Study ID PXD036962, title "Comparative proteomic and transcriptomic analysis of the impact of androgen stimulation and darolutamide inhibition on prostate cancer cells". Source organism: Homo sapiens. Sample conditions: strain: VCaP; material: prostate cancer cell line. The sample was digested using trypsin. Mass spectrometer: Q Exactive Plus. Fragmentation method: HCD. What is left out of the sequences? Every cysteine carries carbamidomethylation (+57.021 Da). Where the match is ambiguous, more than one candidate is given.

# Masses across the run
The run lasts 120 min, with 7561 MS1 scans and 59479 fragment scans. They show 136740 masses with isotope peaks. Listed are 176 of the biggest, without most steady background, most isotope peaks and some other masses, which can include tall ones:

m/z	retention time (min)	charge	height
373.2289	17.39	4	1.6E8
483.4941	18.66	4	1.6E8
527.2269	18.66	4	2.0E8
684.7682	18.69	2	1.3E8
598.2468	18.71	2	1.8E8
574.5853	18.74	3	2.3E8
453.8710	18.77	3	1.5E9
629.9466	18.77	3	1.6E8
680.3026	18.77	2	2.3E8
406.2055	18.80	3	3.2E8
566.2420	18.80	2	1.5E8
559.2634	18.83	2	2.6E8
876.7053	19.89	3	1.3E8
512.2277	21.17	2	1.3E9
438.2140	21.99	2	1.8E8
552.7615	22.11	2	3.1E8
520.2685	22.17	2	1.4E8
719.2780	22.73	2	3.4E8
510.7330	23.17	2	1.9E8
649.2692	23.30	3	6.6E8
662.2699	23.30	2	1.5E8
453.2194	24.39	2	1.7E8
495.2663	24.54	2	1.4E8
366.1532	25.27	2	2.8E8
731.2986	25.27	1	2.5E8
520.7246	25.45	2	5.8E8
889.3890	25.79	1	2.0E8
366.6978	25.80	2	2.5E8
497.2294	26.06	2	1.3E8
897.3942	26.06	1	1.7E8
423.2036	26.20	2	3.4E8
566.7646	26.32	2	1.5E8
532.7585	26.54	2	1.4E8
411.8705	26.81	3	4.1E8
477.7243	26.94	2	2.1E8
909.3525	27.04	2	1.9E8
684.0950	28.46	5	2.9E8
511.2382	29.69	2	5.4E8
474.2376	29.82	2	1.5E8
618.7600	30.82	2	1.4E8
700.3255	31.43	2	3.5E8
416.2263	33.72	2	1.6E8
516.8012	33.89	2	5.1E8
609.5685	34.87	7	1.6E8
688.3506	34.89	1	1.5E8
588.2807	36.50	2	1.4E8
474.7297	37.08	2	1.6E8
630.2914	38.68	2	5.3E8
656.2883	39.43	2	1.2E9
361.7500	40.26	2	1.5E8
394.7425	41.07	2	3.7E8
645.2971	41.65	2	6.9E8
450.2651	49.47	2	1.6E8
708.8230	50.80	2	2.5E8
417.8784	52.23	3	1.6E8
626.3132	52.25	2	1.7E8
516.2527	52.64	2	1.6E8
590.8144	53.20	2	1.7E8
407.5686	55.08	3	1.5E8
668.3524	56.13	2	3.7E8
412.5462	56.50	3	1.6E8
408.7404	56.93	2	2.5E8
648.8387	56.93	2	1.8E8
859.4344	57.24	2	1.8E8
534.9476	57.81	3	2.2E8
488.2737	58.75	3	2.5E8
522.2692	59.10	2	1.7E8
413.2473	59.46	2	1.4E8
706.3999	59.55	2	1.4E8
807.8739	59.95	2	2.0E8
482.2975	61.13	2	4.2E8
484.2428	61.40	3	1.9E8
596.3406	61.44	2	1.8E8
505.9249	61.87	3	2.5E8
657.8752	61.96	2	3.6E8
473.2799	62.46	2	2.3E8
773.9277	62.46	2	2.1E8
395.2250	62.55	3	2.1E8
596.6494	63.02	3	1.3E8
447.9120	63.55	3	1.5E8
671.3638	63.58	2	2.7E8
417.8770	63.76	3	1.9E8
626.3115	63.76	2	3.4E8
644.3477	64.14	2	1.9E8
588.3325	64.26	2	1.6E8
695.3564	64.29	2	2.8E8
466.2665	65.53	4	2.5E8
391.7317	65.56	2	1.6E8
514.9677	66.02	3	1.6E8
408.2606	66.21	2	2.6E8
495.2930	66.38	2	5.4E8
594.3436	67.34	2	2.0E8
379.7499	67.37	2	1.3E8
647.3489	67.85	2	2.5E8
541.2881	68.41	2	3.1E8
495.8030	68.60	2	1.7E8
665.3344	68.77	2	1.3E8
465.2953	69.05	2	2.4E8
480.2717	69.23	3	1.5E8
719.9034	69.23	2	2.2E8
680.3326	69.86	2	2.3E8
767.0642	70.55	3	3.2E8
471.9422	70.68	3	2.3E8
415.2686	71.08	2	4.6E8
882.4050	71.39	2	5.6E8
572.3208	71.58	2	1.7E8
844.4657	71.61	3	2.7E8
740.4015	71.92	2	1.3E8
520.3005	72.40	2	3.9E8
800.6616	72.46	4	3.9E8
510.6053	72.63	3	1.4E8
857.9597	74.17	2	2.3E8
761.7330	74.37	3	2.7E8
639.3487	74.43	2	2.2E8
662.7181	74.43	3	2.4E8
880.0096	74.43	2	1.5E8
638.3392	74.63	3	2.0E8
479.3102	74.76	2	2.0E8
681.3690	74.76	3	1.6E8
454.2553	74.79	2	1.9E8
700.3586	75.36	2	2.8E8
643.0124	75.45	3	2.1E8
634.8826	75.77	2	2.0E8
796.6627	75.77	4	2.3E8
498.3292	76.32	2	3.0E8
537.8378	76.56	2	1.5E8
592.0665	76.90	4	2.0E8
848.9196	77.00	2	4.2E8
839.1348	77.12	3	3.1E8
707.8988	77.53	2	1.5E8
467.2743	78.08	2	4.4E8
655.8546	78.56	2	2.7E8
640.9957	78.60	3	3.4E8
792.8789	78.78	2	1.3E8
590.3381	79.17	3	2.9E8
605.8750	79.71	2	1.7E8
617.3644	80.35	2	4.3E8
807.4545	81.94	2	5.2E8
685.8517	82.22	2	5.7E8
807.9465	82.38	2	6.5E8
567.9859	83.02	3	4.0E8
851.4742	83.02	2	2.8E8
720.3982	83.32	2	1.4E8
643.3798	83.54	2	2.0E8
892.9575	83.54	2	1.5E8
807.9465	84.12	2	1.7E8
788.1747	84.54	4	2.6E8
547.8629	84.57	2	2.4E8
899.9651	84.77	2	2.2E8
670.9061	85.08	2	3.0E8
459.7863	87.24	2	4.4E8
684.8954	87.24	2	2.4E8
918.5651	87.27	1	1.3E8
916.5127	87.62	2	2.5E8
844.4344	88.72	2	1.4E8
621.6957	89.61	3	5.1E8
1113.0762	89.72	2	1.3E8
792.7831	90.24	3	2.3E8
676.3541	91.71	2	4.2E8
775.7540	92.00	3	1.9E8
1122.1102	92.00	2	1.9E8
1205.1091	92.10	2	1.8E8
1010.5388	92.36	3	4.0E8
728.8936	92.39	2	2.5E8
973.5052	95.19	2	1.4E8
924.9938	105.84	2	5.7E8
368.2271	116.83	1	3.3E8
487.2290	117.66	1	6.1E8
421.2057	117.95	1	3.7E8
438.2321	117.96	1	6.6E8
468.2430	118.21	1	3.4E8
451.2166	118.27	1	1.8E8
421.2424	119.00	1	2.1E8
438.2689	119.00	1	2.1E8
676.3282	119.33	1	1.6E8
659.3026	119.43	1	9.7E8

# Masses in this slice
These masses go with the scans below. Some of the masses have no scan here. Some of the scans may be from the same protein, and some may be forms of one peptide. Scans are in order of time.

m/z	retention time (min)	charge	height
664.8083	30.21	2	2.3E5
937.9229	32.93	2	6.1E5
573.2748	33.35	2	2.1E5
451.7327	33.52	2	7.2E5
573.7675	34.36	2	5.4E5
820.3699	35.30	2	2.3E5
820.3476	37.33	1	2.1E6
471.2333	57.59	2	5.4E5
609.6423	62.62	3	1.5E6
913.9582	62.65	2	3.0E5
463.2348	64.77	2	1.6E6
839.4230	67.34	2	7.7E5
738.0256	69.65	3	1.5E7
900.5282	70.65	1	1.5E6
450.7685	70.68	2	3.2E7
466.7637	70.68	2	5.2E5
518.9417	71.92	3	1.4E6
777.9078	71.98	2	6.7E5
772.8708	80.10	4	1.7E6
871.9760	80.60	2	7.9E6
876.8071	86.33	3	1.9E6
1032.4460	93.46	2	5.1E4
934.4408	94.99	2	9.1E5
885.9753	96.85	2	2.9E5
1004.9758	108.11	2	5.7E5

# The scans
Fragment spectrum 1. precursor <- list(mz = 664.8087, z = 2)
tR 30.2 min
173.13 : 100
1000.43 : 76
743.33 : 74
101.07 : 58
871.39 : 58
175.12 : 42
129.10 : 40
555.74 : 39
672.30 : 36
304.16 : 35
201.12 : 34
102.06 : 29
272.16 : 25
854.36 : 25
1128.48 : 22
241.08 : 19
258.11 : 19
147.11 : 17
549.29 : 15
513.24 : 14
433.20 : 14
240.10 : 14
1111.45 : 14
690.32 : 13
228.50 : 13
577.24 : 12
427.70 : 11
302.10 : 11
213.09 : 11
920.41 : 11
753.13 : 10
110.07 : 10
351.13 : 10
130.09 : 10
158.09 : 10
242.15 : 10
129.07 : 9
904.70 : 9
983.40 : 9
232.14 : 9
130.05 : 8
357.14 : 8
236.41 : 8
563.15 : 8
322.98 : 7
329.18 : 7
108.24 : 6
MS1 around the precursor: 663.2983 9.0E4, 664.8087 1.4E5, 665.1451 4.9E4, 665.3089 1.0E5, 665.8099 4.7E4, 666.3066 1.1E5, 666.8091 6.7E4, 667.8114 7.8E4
Matches: {"SLQEQAD[Dehydrated]AAEER": 0.85}
Ion assignments: 175.12 is y1 +R | 304.16 is y2 +E | 433.20 is y3 +E | 672.30 is y6 +D[Dehydrated]AA | 743.33 is y7 +A | 871.39 is y8 +Q | 1000.43 is y9 +E | 1128.48 is y10 +Q | 201.12 is b2 +SL | 329.18 is b3 +Q | 158.09 is y1-NH3 | 854.36 is y8-NH3 | 983.40 is y9-NH3 | 1111.45 is y10-NH3 | 555.74 is y10-H2O++ | 173.13 is a2 | 240.10 is internal AD[Dehydrated]A | 242.15 is internal LQ | 258.11 is internal QE | 101.07 is immonium Q | 102.06 is immonium E

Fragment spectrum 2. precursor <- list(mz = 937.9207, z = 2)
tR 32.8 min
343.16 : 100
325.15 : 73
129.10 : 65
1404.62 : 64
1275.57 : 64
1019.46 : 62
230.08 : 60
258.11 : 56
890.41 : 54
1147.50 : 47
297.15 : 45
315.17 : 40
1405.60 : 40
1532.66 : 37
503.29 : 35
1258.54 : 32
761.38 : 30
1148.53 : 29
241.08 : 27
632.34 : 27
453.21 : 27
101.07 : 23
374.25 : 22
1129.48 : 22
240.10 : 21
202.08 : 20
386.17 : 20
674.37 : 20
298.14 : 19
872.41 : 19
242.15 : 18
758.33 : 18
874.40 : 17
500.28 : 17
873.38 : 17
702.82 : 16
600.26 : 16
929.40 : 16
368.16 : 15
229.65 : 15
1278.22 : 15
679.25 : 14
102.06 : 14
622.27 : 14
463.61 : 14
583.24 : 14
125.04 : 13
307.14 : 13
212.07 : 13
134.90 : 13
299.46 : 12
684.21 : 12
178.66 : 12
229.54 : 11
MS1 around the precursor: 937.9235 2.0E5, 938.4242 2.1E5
Matches: {"[Formyl]-NSLQEQQEEEEEARK": 0.80}
Ion assignments: 374.25 is y3 +ARK | 503.29 is y4 +E | 632.34 is y5 +E | 761.38 is y6 +E | 890.41 is y7 +E | 1019.46 is y8 +E | 1147.50 is y9 +Q | 1275.57 is y10 +Q | 1404.62 is y11 +E | 702.82 is y11++ | 1532.66 is y12 +Q | 230.08 is b2 +[Formyl]-NS | 343.16 is b3 +L | 600.26 is b5 +QE | 129.10 is y1-H2O | 872.41 is y7-H2O | 873.38 is y7-NH3 | 1258.54 is y10-NH3 | 758.33 is y12-NH3++ | 212.07 is b2-H2O | 325.15 is b3-H2O | 453.21 is b4-H2O | 583.24 is b5-NH3 | 202.08 is a2 | 315.17 is a3 | 929.40 is parent-NH3++ | 240.10 is internal QE-H2O | 242.15 is internal LQ | 258.11 is internal QE | 368.16 is internal QEQ-H2O | 386.17 is internal QEQ | 101.07 is immonium Q | 102.06 is immonium E

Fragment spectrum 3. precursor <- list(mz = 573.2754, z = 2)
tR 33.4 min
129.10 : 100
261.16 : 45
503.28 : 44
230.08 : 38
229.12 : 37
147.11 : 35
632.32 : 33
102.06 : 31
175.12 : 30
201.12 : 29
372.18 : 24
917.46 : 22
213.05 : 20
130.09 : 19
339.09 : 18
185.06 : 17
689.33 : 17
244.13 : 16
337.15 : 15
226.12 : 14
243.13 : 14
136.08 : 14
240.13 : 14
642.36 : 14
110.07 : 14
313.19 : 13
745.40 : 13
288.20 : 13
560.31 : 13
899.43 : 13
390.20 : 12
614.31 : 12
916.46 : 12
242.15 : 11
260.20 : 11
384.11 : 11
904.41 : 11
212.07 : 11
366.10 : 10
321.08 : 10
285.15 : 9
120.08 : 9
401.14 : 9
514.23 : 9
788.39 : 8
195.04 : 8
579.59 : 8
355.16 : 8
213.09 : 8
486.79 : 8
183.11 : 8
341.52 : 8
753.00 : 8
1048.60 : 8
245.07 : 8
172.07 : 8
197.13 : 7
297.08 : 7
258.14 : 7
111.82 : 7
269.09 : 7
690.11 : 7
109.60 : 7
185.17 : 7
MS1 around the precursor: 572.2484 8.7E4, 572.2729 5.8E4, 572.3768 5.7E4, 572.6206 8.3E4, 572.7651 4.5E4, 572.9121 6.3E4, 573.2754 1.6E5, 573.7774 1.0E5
Matches: {"DNGNIELENK": 0.99}
Ion assignments: 147.11 is y1 +K | 261.16 is y2 +N | 390.20 is y3 +E | 503.28 is y4 +L | 632.32 is y5 +E | 745.40 is y6 +I | 916.46 is y8 +GN | 230.08 is b2 +DN | 401.14 is b4 +GN | 514.23 is b5 +I | 129.10 is y1-H2O | 130.09 is y1-NH3 | 244.13 is y2-NH3 | 372.18 is y3-H2O | 614.31 is y5-H2O | 899.43 is y8-NH3 | 212.07 is b2-H2O | 213.05 is b2-NH3 | 269.09 is b3-H2O | 384.11 is b4-NH3 | 285.15 is internal GNI | 102.06 is immonium E

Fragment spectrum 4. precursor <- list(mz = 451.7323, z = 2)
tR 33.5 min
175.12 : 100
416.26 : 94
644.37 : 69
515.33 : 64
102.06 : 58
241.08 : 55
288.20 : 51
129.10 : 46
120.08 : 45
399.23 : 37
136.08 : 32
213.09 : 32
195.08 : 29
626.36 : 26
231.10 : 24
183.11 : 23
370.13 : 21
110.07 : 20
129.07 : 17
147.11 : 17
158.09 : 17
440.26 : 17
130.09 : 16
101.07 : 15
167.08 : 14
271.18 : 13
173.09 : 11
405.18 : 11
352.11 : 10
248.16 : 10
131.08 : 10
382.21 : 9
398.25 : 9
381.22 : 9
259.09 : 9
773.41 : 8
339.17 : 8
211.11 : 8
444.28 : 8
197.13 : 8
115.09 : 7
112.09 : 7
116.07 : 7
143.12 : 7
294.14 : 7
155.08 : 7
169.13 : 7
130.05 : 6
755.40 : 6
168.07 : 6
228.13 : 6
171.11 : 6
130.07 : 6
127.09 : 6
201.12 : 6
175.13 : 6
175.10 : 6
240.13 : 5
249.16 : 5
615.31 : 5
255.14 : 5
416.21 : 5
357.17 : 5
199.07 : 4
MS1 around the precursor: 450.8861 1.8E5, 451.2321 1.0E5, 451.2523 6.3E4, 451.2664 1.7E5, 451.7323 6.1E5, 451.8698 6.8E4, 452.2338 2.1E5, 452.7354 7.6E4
Matches: {"EEEVQLR": 0.99}
Ion assignments: 175.12 is y1 +R | 288.20 is y2 +L | 416.26 is y3 +Q | 515.33 is y4 +V | 644.37 is y5 +E | 259.09 is b2 +EE | 158.09 is y1-NH3 | 271.18 is y2-NH3 | 398.25 is y3-H2O | 399.23 is y3-NH3 | 626.36 is y5-H2O | 241.08 is b2-H2O | 370.13 is b3-H2O | 102.06 is a1 | 231.10 is a2 | 228.13 is internal VQ | 339.17 is internal EVQ-H2O | 357.17 is internal EVQ | 101.07 is immonium Q | 112.09 is immonium R-NH3

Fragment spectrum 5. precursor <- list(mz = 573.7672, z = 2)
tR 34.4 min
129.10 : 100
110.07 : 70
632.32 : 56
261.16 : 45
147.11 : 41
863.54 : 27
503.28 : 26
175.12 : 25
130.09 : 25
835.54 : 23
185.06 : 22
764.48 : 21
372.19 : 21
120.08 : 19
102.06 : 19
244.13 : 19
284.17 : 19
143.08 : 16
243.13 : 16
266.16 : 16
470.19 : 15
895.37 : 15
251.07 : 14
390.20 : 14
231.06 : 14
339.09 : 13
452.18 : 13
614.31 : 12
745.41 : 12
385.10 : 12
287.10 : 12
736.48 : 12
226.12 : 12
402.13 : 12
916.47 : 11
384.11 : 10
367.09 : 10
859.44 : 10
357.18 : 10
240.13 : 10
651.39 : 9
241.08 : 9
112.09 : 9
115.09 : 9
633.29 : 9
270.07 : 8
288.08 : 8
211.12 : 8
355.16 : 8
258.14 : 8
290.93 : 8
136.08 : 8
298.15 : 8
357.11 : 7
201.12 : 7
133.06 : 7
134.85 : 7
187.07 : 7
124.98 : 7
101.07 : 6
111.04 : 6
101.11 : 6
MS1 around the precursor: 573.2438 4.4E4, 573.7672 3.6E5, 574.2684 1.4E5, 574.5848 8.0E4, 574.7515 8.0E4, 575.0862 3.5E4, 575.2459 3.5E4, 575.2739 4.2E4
Relative to scan 3, this peptide measures about 0.98 Da heavier. The peaks in common include that scan's y1, y2, y3, y4, y5, y6 and y8. Moved by the same mass: scan 3's b2 to 231.06, b4 to 402.13.
Matches: {"DN[Deamidated]GNIELENK": 0.98}
Ion assignments: 147.11 is y1 +K | 261.16 is y2 +N | 390.20 is y3 +E | 503.28 is y4 +L | 632.32 is y5 +E | 745.41 is y6 +I | 916.47 is y8 +GN | 231.06 is b2 +DN[Deamidated] | 288.08 is b3 +G | 402.13 is b4 +N | 129.10 is y1-H2O | 130.09 is y1-NH3 | 244.13 is y2-NH3 | 372.19 is y3-H2O | 614.31 is y5-H2O | 270.07 is b3-H2O | 384.11 is b4-H2O | 385.10 is b4-NH3 | 357.18 is internal NIE | 101.11 is immonium K | 102.06 is immonium E

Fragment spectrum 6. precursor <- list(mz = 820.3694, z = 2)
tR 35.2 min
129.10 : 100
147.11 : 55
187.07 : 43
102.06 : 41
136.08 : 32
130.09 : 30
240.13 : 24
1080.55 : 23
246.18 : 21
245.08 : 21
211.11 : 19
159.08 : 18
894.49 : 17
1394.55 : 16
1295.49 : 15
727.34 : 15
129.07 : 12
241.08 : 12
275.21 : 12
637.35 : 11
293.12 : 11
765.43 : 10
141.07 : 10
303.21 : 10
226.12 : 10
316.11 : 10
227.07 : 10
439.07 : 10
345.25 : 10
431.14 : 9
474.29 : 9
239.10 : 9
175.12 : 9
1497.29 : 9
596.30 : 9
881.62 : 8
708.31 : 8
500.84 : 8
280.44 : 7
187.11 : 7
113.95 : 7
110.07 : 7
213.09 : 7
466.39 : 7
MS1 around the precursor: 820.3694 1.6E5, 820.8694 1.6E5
Matches: {"GEEDEGEEKYEVVK": 0.99}
Ion assignments: 147.11 is y1 +K | 246.18 is y2 +V | 345.25 is y3 +V | 474.29 is y4 +E | 637.35 is y5 +Y | 894.49 is y7 +EK | 1080.55 is y9 +GE | 727.34 is y12++ +EDE | 187.07 is b2 +GE | 316.11 is b3 +E | 431.14 is b4 +D | 1295.49 is b11 | 1394.55 is b12 +V | 129.10 is y1-H2O | 130.09 is y1-NH3 | 596.30 is y10-H2O++ | 159.08 is a2 | 227.07 is internal ED-H2O | 245.08 is internal ED | 102.06 is immonium E | 136.08 is immonium Y

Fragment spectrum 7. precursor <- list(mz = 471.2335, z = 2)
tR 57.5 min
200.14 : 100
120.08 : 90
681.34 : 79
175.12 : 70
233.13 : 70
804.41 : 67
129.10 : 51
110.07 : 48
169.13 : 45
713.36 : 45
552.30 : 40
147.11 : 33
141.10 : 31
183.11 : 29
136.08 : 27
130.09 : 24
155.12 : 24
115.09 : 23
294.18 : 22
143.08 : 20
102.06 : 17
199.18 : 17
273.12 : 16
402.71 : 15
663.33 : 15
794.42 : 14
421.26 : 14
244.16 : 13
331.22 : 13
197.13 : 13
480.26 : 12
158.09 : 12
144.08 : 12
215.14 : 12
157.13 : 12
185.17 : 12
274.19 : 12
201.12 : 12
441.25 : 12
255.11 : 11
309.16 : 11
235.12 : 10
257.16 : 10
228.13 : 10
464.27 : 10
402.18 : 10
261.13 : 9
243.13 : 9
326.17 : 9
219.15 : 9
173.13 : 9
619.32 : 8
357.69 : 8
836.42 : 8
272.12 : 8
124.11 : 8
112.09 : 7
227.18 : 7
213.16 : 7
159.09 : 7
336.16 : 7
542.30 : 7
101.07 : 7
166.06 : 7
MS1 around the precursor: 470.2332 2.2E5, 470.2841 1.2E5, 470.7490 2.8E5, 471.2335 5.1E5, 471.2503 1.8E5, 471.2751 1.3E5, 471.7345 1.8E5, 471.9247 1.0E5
Matches: {"M[Oxidation]IEMFVR": 0.99}
Ion assignments: 175.12 is y1 +R | 274.19 is y2 +V | 421.26 is y3 +F | 552.30 is y4 +M | 681.34 is y5 +E | 794.42 is y6 +I | 261.13 is b2 +M[Oxidation]I | 158.09 is y1-NH3 | 257.16 is y2-NH3 | 663.33 is y5-H2O | 197.13 is b2-CH4SO | 326.17 is b3-CH4SO | 233.13 is a2 | 102.06 is immonium E | 112.09 is immonium R-NH3 | 120.08 is immonium F

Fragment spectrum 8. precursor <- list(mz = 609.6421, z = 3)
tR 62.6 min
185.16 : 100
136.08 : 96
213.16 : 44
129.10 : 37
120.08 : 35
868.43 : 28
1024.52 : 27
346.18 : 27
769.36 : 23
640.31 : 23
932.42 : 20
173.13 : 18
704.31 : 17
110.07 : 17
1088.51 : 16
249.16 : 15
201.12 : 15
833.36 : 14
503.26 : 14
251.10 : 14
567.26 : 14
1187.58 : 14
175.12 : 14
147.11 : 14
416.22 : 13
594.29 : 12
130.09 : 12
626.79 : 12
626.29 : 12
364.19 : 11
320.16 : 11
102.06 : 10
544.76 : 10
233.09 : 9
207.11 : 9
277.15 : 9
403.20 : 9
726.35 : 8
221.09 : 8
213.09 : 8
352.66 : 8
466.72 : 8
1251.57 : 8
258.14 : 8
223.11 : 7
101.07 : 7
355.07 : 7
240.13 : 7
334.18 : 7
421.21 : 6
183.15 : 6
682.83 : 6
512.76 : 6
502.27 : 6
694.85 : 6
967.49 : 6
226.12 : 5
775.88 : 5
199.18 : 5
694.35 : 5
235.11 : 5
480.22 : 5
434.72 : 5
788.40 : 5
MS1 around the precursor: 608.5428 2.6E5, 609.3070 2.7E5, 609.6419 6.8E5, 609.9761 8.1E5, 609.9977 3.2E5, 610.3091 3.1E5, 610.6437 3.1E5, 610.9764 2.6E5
Matches: {"VLYSLYGVVEHSGTM[Oxidation]R": 0.99}
Ion assignments: 175.12 is y1 +R | 480.22 is y4 +GTM[Oxidation] | 567.26 is y5 +S | 704.31 is y6 +H | 352.66 is y6++ | 833.36 is y7 +E | 932.42 is y8 +V | 466.72 is y8++ | 1088.51 is y10 +GV | 544.76 is y10++ | 1251.57 is y11 +Y | 626.29 is y11++ | 682.83 is y12++ +L | 726.35 is y13++ +S | 213.16 is b2 +VL | 503.26 is y5-CH4SO | 640.31 is y6-CH4SO | 769.36 is y7-CH4SO | 868.43 is y8-CH4SO | 434.72 is y8-CH4SO++ | 967.49 is y9-CH4SO | 1024.52 is y10-CH4SO | 512.76 is y10-CH4SO++ | 1187.58 is y11-CH4SO | 594.29 is y11-CH4SO++ | 694.35 is y13-CH4SO++ | 185.16 is a2 | 173.13 is internal SL-CO | 201.12 is internal SL | 221.09 is internal YG | 223.11 is internal YS-CO | 233.09 is internal YS-H2O | 249.16 is internal LY-CO | 251.10 is internal YS | 277.15 is internal LY | 320.16 is internal YGV | 334.18 is internal LYG | 346.18 is internal LYS-H2O | 364.19 is internal LYS | 421.21 is internal SLYG | 102.06 is immonium E | 110.07 is immonium H | 136.08 is immonium Y | 626.79 is y11++ 13C | 694.85 is y13-CH4SO++ 13C

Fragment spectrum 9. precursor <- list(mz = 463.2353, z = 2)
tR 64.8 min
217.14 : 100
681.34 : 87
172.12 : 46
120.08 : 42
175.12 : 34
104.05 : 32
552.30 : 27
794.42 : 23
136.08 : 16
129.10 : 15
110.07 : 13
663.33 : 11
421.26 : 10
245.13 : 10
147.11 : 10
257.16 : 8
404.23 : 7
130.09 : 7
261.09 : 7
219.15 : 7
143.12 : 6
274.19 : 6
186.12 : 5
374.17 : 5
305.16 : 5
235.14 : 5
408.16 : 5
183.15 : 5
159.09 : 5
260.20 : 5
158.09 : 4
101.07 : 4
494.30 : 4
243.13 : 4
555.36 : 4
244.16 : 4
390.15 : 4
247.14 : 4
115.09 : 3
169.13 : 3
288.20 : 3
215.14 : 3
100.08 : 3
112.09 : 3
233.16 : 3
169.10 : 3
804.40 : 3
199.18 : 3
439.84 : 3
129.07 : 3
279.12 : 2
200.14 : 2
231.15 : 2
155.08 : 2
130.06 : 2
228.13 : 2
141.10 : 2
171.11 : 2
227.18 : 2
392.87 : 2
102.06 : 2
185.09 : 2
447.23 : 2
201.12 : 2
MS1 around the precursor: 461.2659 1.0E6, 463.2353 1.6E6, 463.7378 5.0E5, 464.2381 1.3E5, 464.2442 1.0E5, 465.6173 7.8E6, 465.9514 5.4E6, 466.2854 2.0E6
Against scan 7, the neutral mass is about 16.00 Da lighter. Shared peaks include scan 7's y1, y2, y3, y4, y5 and y6. Shifted by that mass: scan 7's b2 to 245.13.
Matches: {"MIEMFVR": 0.99}
Ion assignments: 175.12 is y1 +R | 274.19 is y2 +V | 421.26 is y3 +F | 552.30 is y4 +M | 681.34 is y5 +E | 794.42 is y6 +I | 245.13 is b2 +MI | 374.17 is b3 +E | 158.09 is y1-NH3 | 257.16 is y2-NH3 | 404.23 is y3-NH3 | 663.33 is y5-H2O | 217.14 is a2 | 215.14 is internal IE-CO | 219.15 is internal FV-CO | 243.13 is internal IE | 247.14 is internal FV | 261.09 is internal EM | 279.12 is internal MF | 390.15 is internal EMF-H2O | 408.16 is internal EMF | 102.06 is immonium E | 104.05 is immonium M | 112.09 is immonium R-NH3 | 120.08 is immonium F

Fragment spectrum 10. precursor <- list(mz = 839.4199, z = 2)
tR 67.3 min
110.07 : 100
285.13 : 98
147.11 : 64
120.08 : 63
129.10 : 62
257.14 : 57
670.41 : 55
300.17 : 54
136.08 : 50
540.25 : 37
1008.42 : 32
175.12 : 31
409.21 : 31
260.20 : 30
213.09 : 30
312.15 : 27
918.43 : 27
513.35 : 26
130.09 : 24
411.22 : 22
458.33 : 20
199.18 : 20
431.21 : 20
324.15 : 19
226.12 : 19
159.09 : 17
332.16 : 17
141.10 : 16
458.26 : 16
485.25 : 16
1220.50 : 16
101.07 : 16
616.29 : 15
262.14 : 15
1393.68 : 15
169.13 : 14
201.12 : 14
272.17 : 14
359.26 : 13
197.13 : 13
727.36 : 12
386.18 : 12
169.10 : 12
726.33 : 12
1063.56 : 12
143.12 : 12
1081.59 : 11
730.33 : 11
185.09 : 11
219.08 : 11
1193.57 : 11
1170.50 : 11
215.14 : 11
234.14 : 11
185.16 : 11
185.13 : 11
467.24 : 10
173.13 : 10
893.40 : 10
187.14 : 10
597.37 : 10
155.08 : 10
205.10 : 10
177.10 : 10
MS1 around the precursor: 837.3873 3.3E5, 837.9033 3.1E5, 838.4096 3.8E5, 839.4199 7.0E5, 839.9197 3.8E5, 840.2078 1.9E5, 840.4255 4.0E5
Matches: {"HFTVMNYDPDVVLK": 0.99}
Ion assignments: 147.11 is y1 +K | 260.20 is y2 +L | 359.26 is y3 +V | 458.33 is y4 +V | 670.41 is y6 +PD | 1193.57 is y10 | 1393.68 is y12 +TV | 285.13 is b2 +HF | 386.18 is b3 +T | 485.25 is b4 +V | 616.29 is b5 +M | 730.33 is b6 +N | 893.40 is b7 +Y | 1008.42 is b8 +D | 1220.50 is b10 +PD | 129.10 is y1-H2O | 130.09 is y1-NH3 | 467.24 is b4-H2O | 257.14 is a2 | 173.13 is internal TV-CO | 185.09 is internal DP-CO | 201.12 is internal TV | 213.09 is internal DP | 312.15 is internal PDV | 332.16 is internal TVM | 411.22 is internal PDVV | 110.07 is immonium H | 120.08 is immonium F | 136.08 is immonium Y

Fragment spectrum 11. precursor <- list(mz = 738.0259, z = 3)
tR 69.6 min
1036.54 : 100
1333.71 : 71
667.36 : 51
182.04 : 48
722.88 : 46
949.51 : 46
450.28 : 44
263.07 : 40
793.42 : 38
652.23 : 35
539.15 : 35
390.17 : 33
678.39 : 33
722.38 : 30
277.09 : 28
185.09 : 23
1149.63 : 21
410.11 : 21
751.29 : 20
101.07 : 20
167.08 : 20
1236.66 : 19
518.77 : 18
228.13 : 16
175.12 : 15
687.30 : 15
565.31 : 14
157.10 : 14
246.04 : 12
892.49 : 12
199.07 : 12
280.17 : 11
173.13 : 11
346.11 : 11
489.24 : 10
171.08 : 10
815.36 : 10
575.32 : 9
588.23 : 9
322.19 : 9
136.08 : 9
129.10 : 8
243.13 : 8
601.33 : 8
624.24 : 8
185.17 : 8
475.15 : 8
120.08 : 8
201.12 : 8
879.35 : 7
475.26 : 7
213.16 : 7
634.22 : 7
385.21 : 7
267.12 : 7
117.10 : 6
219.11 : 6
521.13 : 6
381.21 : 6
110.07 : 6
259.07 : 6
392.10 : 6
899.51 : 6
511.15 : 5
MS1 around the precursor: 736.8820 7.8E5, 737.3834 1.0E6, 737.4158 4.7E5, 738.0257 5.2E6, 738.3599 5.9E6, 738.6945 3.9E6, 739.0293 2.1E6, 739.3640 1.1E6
Matches: {"DM[Oxidation]M[Oxidation]ELVQPSISGVDLDKFR": 0.99}
Ion assignments: 175.12 is y1 +R | 322.19 is y2 +F | 450.28 is y3 +K | 565.31 is y4 +D | 678.39 is y5 +L | 793.42 is y6 +D | 892.49 is y7 +V | 949.51 is y8 +G | 475.26 is y8++ | 1036.54 is y9 +S | 518.77 is y9++ | 1149.63 is y10 +I | 575.32 is y10++ | 1236.66 is y11 +S | 1333.71 is y12 +P | 667.36 is y12++ | 263.07 is b2 +DM[Oxidation] | 410.11 is b3 +M[Oxidation] | 539.15 is b4 +E | 652.23 is b5 +L | 751.29 is b6 +V | 879.35 is b7 +Q | 722.38 is y13-H2O++ | 722.88 is y13-NH3++ | 199.07 is b2-CH4SO | 346.11 is b3-CH4SO | 392.10 is b3-H2O | 475.15 is b4-CH4SO | 521.13 is b4-H2O | 588.23 is b5-CH4SO | 634.22 is b5-H2O | 687.30 is b6-CH4SO | 815.36 is b7-CH4SO | 511.15 is a4 | 624.24 is a5 | 129.10 is internal GV-CO | 157.10 is internal GV | 167.08 is internal PS-H2O | 173.13 is internal SI-CO | 185.09 is internal PS | 185.17 is internal LV-CO | 201.12 is internal SI | 213.16 is internal LV | 228.13 is internal VQ | 243.13 is internal EL | 259.07 is internal M[Oxidation]E-H2O | 277.09 is internal M[Oxidation]E | 385.21 is internal PSIS | 390.17 is internal M[Oxidation]EL | 489.24 is internal M[Oxidation]ELV | 101.07 is immonium Q | 120.08 is immonium F

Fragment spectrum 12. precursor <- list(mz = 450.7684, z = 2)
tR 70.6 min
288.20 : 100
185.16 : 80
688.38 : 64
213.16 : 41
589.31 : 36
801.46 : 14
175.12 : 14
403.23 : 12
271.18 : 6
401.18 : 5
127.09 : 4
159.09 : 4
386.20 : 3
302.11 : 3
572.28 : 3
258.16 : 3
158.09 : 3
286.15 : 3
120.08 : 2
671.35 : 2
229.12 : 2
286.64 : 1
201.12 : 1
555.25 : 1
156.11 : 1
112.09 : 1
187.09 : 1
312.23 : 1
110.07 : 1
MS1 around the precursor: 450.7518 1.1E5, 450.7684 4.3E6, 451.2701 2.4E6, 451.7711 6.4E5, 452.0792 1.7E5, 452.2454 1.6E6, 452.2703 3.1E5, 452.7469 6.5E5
Matches: {"VLVWDLR": 0.99}
Ion assignments: 175.12 is y1 +R | 288.20 is y2 +L | 403.23 is y3 +D | 589.31 is y4 +W | 688.38 is y5 +V | 801.46 is y6 +L | 213.16 is b2 +VL | 312.23 is b3 +V | 158.09 is y1-NH3 | 271.18 is y2-NH3 | 386.20 is y3-NH3 | 572.28 is y4-NH3 | 286.15 is y4-H2O++ | 286.64 is y4-NH3++ | 671.35 is y5-NH3 | 185.16 is a2 | 201.12 is internal DL-CO | 229.12 is internal DL | 302.11 is internal WD | 401.18 is internal VWD | 112.09 is immonium R-NH3 | 159.09 is immonium W

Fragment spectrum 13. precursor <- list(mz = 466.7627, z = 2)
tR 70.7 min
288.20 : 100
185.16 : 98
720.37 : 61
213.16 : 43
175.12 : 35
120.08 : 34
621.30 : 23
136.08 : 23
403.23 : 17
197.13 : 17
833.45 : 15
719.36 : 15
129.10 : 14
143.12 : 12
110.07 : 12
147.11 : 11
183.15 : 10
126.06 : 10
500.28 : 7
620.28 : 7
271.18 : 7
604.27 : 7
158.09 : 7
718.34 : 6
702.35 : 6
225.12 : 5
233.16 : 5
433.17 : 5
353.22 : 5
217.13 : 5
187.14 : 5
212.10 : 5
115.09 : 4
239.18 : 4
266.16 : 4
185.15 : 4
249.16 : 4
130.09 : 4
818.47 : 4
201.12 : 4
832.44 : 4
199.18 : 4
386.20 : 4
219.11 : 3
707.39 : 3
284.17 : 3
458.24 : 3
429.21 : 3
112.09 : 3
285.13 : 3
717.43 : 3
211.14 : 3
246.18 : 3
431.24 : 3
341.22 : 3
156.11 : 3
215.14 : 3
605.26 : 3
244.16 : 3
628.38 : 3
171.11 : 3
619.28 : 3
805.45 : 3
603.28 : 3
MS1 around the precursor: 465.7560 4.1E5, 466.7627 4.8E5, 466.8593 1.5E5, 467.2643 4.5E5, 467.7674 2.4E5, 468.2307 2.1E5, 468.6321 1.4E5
Compared with scan 12, this peptide measures about 31.99 Da heavier. Recurring here: that scan's b2, y1, y2 and y3. Moved by the same mass: scan 12's y4 to 621.30, y5 to 720.37, y6 to 833.45.
Matches: {"VLVW[Dioxidation]DLR": 0.90}
Ion assignments: 175.12 is y1 +R | 288.20 is y2 +L | 403.23 is y3 +D | 621.30 is y4 +W[Dioxidation] | 720.37 is y5 +V | 833.45 is y6 +L | 213.16 is b2 +VL | 158.09 is y1-NH3 | 271.18 is y2-NH3 | 386.20 is y3-NH3 | 604.27 is y4-NH3 | 702.35 is y5-H2O | 185.16 is a2 | 433.17 is internal VW[Dioxidation]D | 112.09 is immonium R-NH3

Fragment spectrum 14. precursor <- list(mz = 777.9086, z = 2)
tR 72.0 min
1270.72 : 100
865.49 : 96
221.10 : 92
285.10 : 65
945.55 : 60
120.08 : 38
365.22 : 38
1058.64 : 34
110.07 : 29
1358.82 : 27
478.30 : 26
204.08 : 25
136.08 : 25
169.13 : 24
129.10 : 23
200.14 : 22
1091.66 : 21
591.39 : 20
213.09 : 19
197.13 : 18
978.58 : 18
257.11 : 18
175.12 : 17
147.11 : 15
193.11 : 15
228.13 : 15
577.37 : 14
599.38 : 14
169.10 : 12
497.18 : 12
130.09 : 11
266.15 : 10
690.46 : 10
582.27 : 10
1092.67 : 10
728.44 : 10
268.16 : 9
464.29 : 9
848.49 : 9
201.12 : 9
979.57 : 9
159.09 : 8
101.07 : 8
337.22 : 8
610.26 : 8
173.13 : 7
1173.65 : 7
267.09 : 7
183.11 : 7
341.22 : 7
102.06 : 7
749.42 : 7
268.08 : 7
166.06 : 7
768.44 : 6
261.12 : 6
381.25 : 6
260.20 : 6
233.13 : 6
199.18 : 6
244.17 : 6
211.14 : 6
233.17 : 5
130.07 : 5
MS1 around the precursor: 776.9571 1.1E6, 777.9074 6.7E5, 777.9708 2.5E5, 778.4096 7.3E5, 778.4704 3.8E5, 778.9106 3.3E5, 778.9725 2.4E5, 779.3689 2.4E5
Matches: {"M[Oxidation]HPDIPVSVIFGAR": 0.99}
Ion assignments: 175.12 is y1 +R | 749.42 is y7 | 848.49 is y8 +V | 945.55 is y9 +P | 1058.64 is y10 +I | 1173.65 is y11 +D | 1270.72 is y12 +P | 285.10 is b2 +M[Oxidation]H | 497.18 is b4 +PD | 610.26 is b5 +I | 221.10 is b2-CH4SO | 267.09 is b2-H2O | 257.11 is a2 | 582.27 is a5 | 110.07 is immonium H | 120.08 is immonium F
Apparently also in the isolation window: VPPAVIIPPAAPLSGR, charge 2, m/z 777.97; its peaks: 197.13 is b2 | 365.22 is b4 | 464.29 is b5 | 577.37 is b6 | 690.46 is b7 | 768.44 is y8 | 865.49 is y9 | 978.58 is y10 | 1091.66 is y11 | 1358.82 is y14

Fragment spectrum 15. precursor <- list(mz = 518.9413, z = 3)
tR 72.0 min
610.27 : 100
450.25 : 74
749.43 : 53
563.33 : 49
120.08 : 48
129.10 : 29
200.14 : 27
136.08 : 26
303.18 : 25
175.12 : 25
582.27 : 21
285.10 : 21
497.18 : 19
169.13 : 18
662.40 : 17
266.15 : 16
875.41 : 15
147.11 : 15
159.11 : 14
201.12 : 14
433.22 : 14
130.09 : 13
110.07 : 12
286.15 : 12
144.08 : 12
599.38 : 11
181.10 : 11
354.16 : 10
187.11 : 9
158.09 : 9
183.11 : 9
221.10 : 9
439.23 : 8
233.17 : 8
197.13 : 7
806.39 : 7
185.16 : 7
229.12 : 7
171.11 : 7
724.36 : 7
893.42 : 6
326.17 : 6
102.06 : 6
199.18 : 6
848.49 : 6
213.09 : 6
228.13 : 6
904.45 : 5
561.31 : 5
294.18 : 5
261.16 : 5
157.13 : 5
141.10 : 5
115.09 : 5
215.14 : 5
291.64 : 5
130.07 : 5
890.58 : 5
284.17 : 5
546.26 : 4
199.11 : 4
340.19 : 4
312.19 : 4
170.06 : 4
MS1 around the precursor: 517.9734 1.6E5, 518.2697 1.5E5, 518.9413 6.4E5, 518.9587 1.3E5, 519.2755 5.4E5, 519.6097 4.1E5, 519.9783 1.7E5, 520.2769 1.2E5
Same neutral mass as scan 14, in a different charge state and at about the same time. Recurring here: scan 14's b2, b4, b5, y1, y7 and y8.
Matches: {"M[Oxidation]HPDIPVSVIFGAR": 0.99}
Ion assignments: 175.12 is y1 +R | 303.18 is y3 +GA | 450.25 is y4 +F | 563.33 is y5 +I | 662.40 is y6 +V | 749.43 is y7 +S | 848.49 is y8 +V | 285.10 is b2 +M[Oxidation]H | 497.18 is b4 +PD | 610.27 is b5 +I | 354.16 is b6++ +P | 806.39 is b7 +V | 893.42 is b8 +S | 158.09 is y1-NH3 | 286.15 is y3-NH3 | 433.22 is y4-NH3 | 221.10 is b2-CH4SO | 546.26 is b5-CH4SO | 875.41 is b8-H2O | 582.27 is a5 | 159.11 is internal VS-CO | 169.13 is internal PV-CO | 187.11 is internal VS | 197.13 is internal PV | 201.12 is internal DI-CO | 213.09 is internal PD | 229.12 is internal DI | 233.17 is internal IF-CO | 261.16 is internal IF | 326.17 is internal PDI | 110.07 is immonium H | 120.08 is immonium F

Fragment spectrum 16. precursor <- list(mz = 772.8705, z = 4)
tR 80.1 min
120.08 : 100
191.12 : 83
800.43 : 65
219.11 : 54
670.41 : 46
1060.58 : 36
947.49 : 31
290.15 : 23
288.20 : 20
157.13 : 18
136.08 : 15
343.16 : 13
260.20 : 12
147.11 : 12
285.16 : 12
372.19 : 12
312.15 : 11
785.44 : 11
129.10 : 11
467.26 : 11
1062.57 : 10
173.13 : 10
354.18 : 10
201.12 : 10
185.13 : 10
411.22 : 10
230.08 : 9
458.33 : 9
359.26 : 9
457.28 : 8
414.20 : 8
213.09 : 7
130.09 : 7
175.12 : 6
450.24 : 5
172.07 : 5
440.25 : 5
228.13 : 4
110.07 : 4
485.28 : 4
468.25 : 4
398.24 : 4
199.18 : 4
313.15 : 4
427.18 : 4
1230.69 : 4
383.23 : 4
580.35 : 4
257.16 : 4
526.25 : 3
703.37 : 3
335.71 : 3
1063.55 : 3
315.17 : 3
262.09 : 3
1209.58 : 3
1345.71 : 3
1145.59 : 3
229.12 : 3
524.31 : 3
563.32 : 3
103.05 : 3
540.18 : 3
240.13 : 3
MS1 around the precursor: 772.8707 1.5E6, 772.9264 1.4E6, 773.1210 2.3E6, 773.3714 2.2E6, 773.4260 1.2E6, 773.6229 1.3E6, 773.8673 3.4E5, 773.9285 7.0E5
Against scan 10, the neutral mass is about 1410.63 Da heavier. Recurring here: scan 10's y1, y2, y3, y4 and y6.
Matches: {"AFALNDLDDYEKHFTVM[Oxidation]NYDPDVVLK": 0.90}
Ion assignments: 147.11 is y1 +K | 260.20 is y2 +L | 359.26 is y3 +V | 458.33 is y4 +V | 670.41 is y6 +PD | 335.71 is y6++ | 785.44 is y7 +D | 1209.58 is y10 +M[Oxidation]NY | 219.11 is b2 +AF | 290.15 is b3 +A | 129.10 is y1-H2O | 130.09 is y1-NH3 | 1145.59 is y10-CH4SO | 191.12 is a2 | 157.13 is internal AL-CO | 185.13 is internal AL | 213.09 is internal DP | 228.13 is internal LN | 229.12 is internal DL | 230.08 is internal ND | 262.09 is internal M[Oxidation]N | 312.15 is internal PDV | 343.16 is internal LND | 411.22 is internal PDVV | 414.20 is internal ALND | 427.18 is internal DPDV | 524.31 is internal PDVVL | 540.18 is internal M[Oxidation]NYD | 110.07 is immonium H | 120.08 is immonium F | 136.08 is immonium Y
Apparently also in the isolation window: SINGILFPGGSVDLR, charge 2, m/z 772.92; its peaks: 175.12 is y1 | 201.12 is b2 | 288.20 is y2 | 315.17 is b3 | 372.19 is b4 | 485.28 is b5 | 703.37 is y7 | 800.43 is y8 | 947.49 is y9 | 1060.58 is y10 | 1230.69 is y12

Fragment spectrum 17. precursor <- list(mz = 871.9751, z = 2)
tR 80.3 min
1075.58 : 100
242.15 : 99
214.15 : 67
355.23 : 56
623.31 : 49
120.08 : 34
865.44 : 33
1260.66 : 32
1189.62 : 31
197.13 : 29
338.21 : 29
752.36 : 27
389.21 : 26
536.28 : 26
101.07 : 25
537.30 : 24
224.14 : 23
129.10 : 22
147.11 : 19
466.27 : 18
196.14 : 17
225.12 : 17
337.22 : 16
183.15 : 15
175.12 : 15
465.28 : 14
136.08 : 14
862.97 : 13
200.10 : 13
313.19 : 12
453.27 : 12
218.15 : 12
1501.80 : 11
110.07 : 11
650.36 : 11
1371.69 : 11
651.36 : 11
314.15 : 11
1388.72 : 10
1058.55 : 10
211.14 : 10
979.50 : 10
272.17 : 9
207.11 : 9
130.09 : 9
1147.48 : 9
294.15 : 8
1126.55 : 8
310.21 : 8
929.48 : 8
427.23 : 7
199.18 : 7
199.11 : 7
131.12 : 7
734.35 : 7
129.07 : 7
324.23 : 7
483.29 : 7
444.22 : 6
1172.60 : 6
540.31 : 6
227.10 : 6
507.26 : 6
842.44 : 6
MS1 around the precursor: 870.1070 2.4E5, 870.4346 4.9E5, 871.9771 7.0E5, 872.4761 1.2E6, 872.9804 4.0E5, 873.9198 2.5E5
Matches: {"QLLQANPILESFGNAK": 0.99}
Ion assignments: 147.11 is y1 +K | 218.15 is y2 +A | 389.21 is y4 +GN | 623.31 is y6 +SF | 752.36 is y7 +E | 865.44 is y8 +L | 1075.58 is y10 +PI | 1189.62 is y11 +N | 1260.66 is y12 +A | 1388.72 is y13 +Q | 1501.80 is y14 +L | 242.15 is b2 +QL | 355.23 is b3 +L | 483.29 is b4 +Q | 129.10 is y1-H2O | 130.09 is y1-NH3 | 734.35 is y7-H2O | 1058.55 is y10-NH3 | 1172.60 is y11-NH3 | 1371.69 is y13-NH3 | 224.14 is b2-H2O | 225.12 is b2-NH3 | 337.22 is b3-H2O | 338.21 is b3-NH3 | 465.28 is b4-H2O | 466.27 is b4-NH3 | 537.30 is b5-NH3 | 650.36 is b6-H2O | 101.07 is a1 | 214.15 is a2 | 862.97 is parent-H2O++ | 183.15 is internal PI-CO | 200.10 is internal QA | 211.14 is internal PI | 313.19 is internal LQA | 314.15 is internal QAN | 324.23 is internal PIL | 427.23 is internal LQAN | 453.27 is internal PILE | 120.08 is immonium F

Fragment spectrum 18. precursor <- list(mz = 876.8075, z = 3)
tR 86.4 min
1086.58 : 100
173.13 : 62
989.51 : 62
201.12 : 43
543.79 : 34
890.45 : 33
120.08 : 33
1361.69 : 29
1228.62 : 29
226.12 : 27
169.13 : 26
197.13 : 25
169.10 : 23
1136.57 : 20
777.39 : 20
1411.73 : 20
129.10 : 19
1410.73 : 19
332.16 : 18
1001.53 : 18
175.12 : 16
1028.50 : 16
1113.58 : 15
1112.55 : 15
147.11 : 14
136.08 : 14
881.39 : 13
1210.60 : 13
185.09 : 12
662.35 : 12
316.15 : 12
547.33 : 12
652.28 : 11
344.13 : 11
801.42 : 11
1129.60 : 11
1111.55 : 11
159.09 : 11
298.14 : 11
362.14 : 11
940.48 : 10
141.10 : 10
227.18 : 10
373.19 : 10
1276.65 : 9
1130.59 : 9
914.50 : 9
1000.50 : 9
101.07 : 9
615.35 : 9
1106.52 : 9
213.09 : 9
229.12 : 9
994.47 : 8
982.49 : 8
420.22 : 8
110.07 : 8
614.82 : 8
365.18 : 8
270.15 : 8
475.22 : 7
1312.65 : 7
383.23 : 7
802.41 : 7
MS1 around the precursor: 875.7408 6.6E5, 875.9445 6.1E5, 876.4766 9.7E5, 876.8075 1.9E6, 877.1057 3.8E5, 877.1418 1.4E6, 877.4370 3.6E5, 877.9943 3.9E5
Matches: {"TVSLVHESFLDLSLPVLDDQSGKK at M+1": 0.90}
Ion assignments: 147.11 is y1 +K | 547.33 is y5 | 662.35 is y6 +D | 777.39 is y7 +D | 890.45 is y8 +L | 989.51 is y9 +V | 1086.58 is y10 +P | 543.79 is y10++ | 201.12 is b2 +TV | 1000.50 is b9 | 1113.58 is b10 +L | 1228.62 is b11 +D | 614.82 is b11++ | 129.10 is y1-H2O | 270.15 is b3-H2O | 383.23 is b4-H2O | 982.49 is b9-H2O | 1210.60 is b11-H2O | 1410.73 is b13-H2O | 173.13 is a2 | 169.13 is internal PV-CO | 197.13 is internal PV | 229.12 is internal LD | 298.14 is internal DLS-H2O | 316.15 is internal DLS | 101.07 is immonium Q | 110.07 is immonium H | 120.08 is immonium F | 1411.73 is b13-H2O 13C

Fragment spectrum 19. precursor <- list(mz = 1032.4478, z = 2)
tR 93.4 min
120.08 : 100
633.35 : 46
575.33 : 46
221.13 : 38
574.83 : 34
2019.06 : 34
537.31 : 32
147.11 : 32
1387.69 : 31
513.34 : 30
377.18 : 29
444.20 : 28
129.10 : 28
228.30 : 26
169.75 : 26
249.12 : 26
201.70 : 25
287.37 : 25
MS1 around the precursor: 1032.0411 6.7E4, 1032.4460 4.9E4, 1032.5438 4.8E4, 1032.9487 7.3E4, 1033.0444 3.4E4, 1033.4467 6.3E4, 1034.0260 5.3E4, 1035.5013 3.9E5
Matches: not identified

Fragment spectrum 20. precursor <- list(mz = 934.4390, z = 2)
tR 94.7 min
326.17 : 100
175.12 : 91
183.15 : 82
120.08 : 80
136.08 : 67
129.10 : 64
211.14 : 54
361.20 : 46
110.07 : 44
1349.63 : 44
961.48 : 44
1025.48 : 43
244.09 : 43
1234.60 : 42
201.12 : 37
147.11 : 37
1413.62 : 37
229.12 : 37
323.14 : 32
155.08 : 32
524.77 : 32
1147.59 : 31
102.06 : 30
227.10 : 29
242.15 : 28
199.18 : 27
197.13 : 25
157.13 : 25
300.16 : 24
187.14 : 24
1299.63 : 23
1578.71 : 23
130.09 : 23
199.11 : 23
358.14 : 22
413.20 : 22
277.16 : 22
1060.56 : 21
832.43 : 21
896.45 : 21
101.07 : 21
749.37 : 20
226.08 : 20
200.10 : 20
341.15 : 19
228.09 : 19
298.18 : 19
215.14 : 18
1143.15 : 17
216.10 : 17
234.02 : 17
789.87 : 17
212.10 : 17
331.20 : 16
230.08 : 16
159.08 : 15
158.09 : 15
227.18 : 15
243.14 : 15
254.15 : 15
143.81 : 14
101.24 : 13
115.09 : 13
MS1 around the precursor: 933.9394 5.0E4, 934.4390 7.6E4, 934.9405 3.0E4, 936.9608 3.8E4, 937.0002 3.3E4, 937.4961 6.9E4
Matches: {"ENPLDSSVEFM[Oxidation]QIWR at M+1": 0.99}
Ion assignments: 175.12 is y1 +R | 361.20 is y2 +W | 749.37 is y5 +M[Oxidation]QI | 896.45 is y6 +F | 1025.48 is y7 +E | 1413.62 is y11 | 244.09 is b2 +EN | 341.15 is b3 +P | 158.09 is y1-NH3 | 1060.56 is y8-CH4SO | 1147.59 is y9-CH4SO | 226.08 is b2-H2O | 323.14 is b3-H2O | 102.06 is a1 | 216.10 is a2 | 326.17 is internal PLD | 413.20 is internal PLDS | 101.07 is immonium Q | 120.08 is immonium F

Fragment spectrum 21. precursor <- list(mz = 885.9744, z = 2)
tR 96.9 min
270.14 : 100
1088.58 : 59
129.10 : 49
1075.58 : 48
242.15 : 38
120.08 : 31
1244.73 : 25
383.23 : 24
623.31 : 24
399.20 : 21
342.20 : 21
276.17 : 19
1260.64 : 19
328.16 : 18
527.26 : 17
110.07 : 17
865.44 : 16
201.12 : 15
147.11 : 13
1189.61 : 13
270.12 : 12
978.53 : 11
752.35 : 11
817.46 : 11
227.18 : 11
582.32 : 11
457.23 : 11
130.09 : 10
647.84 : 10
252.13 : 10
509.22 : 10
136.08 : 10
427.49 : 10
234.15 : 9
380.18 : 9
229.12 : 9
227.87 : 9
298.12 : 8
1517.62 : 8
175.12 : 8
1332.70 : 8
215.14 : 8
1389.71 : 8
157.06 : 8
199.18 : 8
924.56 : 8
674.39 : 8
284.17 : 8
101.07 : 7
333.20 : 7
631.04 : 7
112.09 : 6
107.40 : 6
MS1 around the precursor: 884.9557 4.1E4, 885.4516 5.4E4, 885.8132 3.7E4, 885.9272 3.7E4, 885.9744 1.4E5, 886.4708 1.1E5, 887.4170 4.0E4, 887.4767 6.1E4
Compared with scan 17, this peptide measures about 28.00 Da heavier. The peaks in common include that scan's y1, y6, y7, y8, y10, y11 and y12. Moved by the same mass: that scan's b2 to 270.14, b3 to 383.23.
Matches: {"[Formyl]-QLLQANPILESFGNAK": 0.90}
Ion assignments: 147.11 is y1 +K | 623.31 is y6 | 752.35 is y7 +E | 865.44 is y8 +L | 978.53 is y9 +I | 1075.58 is y10 +P | 1189.61 is y11 +N | 1260.64 is y12 +A | 157.06 is b1 +[Formyl]-Q | 270.14 is b2 +L | 383.23 is b3 +L | 582.32 is b5 +QA | 129.10 is y1-H2O | 130.09 is y1-NH3 | 201.12 is y2-NH3 | 252.13 is b2-H2O | 242.15 is a2 | 199.18 is internal LL-CO | 227.18 is internal LL | 101.07 is immonium Q | 120.08 is immonium F

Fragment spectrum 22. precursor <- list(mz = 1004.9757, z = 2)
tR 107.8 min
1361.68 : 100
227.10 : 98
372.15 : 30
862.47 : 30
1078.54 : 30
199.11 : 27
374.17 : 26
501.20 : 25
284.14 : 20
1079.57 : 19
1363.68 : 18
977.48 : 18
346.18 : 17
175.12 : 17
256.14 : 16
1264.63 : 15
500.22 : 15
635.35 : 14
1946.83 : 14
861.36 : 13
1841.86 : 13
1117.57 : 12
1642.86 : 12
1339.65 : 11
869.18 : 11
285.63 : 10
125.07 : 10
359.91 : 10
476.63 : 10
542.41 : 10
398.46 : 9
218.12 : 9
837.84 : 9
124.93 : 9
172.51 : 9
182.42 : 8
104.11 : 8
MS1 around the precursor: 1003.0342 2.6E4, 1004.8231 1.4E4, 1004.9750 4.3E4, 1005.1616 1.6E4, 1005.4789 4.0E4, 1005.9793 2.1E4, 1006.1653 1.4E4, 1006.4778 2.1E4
Matches: {"[Gln->pyro-Glu]-QYPEFPWTDVQAEIFR": 0.99}
Ion assignments: 175.12 is y1 +R | 635.35 is y5 | 862.47 is y7 +VQ | 1078.54 is y9 +TD | 1264.63 is y10 +W | 1361.68 is y11 +P | 372.15 is b3 +[Gln->pyro-Glu]-QYP | 501.20 is b4 +E | 374.17 is internal PEF | 500.22 is internal PWTD

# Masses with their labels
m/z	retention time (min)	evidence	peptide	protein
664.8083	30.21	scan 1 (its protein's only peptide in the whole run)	SLQEQAD[Dehydrated]AAEER	TPM1 (rests on one peptide)
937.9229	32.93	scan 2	[Formyl]-NSLQEQQEEEEEARK (uncertain)	MYH10, if the peptide is right
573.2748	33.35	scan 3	DNGNIELENK	USP16
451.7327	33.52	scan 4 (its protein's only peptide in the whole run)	EEEVQLR	AP5M1 (rests on one peptide)
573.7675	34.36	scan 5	DN[Deamidated]GNIELENK	USP16
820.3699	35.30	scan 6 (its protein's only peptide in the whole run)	GEEDEGEEKYEVVK	ZNF771 (rests on one peptide)
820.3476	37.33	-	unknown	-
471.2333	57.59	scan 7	M[Oxidation]IEMFVR	BABAM1
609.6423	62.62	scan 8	VLYSLYGVVEHSGTM[Oxidation]R	USP16
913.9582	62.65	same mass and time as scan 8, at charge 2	VLYSLYGVVEHSGTM[Oxidation]R	USP16
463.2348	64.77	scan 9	MIEMFVR	BABAM1
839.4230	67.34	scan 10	HFTVMNYDPDVVLK	TTLL12
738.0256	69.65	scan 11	DM[Oxidation]M[Oxidation]ELVQPSISGVDLDKFR	SCGN
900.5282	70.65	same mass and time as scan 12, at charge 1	VLVWDLR	BUB3
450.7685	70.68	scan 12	VLVWDLR	BUB3
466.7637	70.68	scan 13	VLVW[Dioxidation]DLR	BUB3
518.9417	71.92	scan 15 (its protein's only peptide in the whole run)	M[Oxidation]HPDIPVSVIFGAR	ABHD5 (rests on one peptide)
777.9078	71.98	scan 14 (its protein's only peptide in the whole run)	M[Oxidation]HPDIPVSVIFGAR	ABHD5 (rests on one peptide)
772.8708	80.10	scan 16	AFALNDLDDYEKHFTVM[Oxidation]NYDPDVVLK	TTLL12
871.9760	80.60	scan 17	QLLQANPILESFGNAK	MYH10
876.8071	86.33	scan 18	TVSLVHESFLDLSLPVLDDQSGKK at M+1	USP16
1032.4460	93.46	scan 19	unknown	-
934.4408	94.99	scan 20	ENPLDSSVEFM[Oxidation]QIWR at M+1	SCGN
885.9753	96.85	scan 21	[Formyl]-QLLQANPILESFGNAK	MYH10
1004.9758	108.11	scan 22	[Gln->pyro-Glu]-QYPEFPWTDVQAEIFR	TTLL12

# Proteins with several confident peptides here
- Scans 3, 5, 8 and 18: 3 peptides of Ubiquitin carboxyl-terminal hydrolase 16 (USP16, Q9Y5T5). These scans cover residues 153-162, 374-397 and 740-755 of its 823 residues.
- Scans 10, 16 and 22: 3 peptides of Tubulin--tyrosine ligase-like protein 12 (TTLL12, Q14166). These scans cover residues 499-524 and 538-553 of its 644 residues.
- Scans 11 and 20: 2 peptides of Secretagogin (SCGN, O76038). These scans cover residues 101-115 and 228-246 of its 276 residues.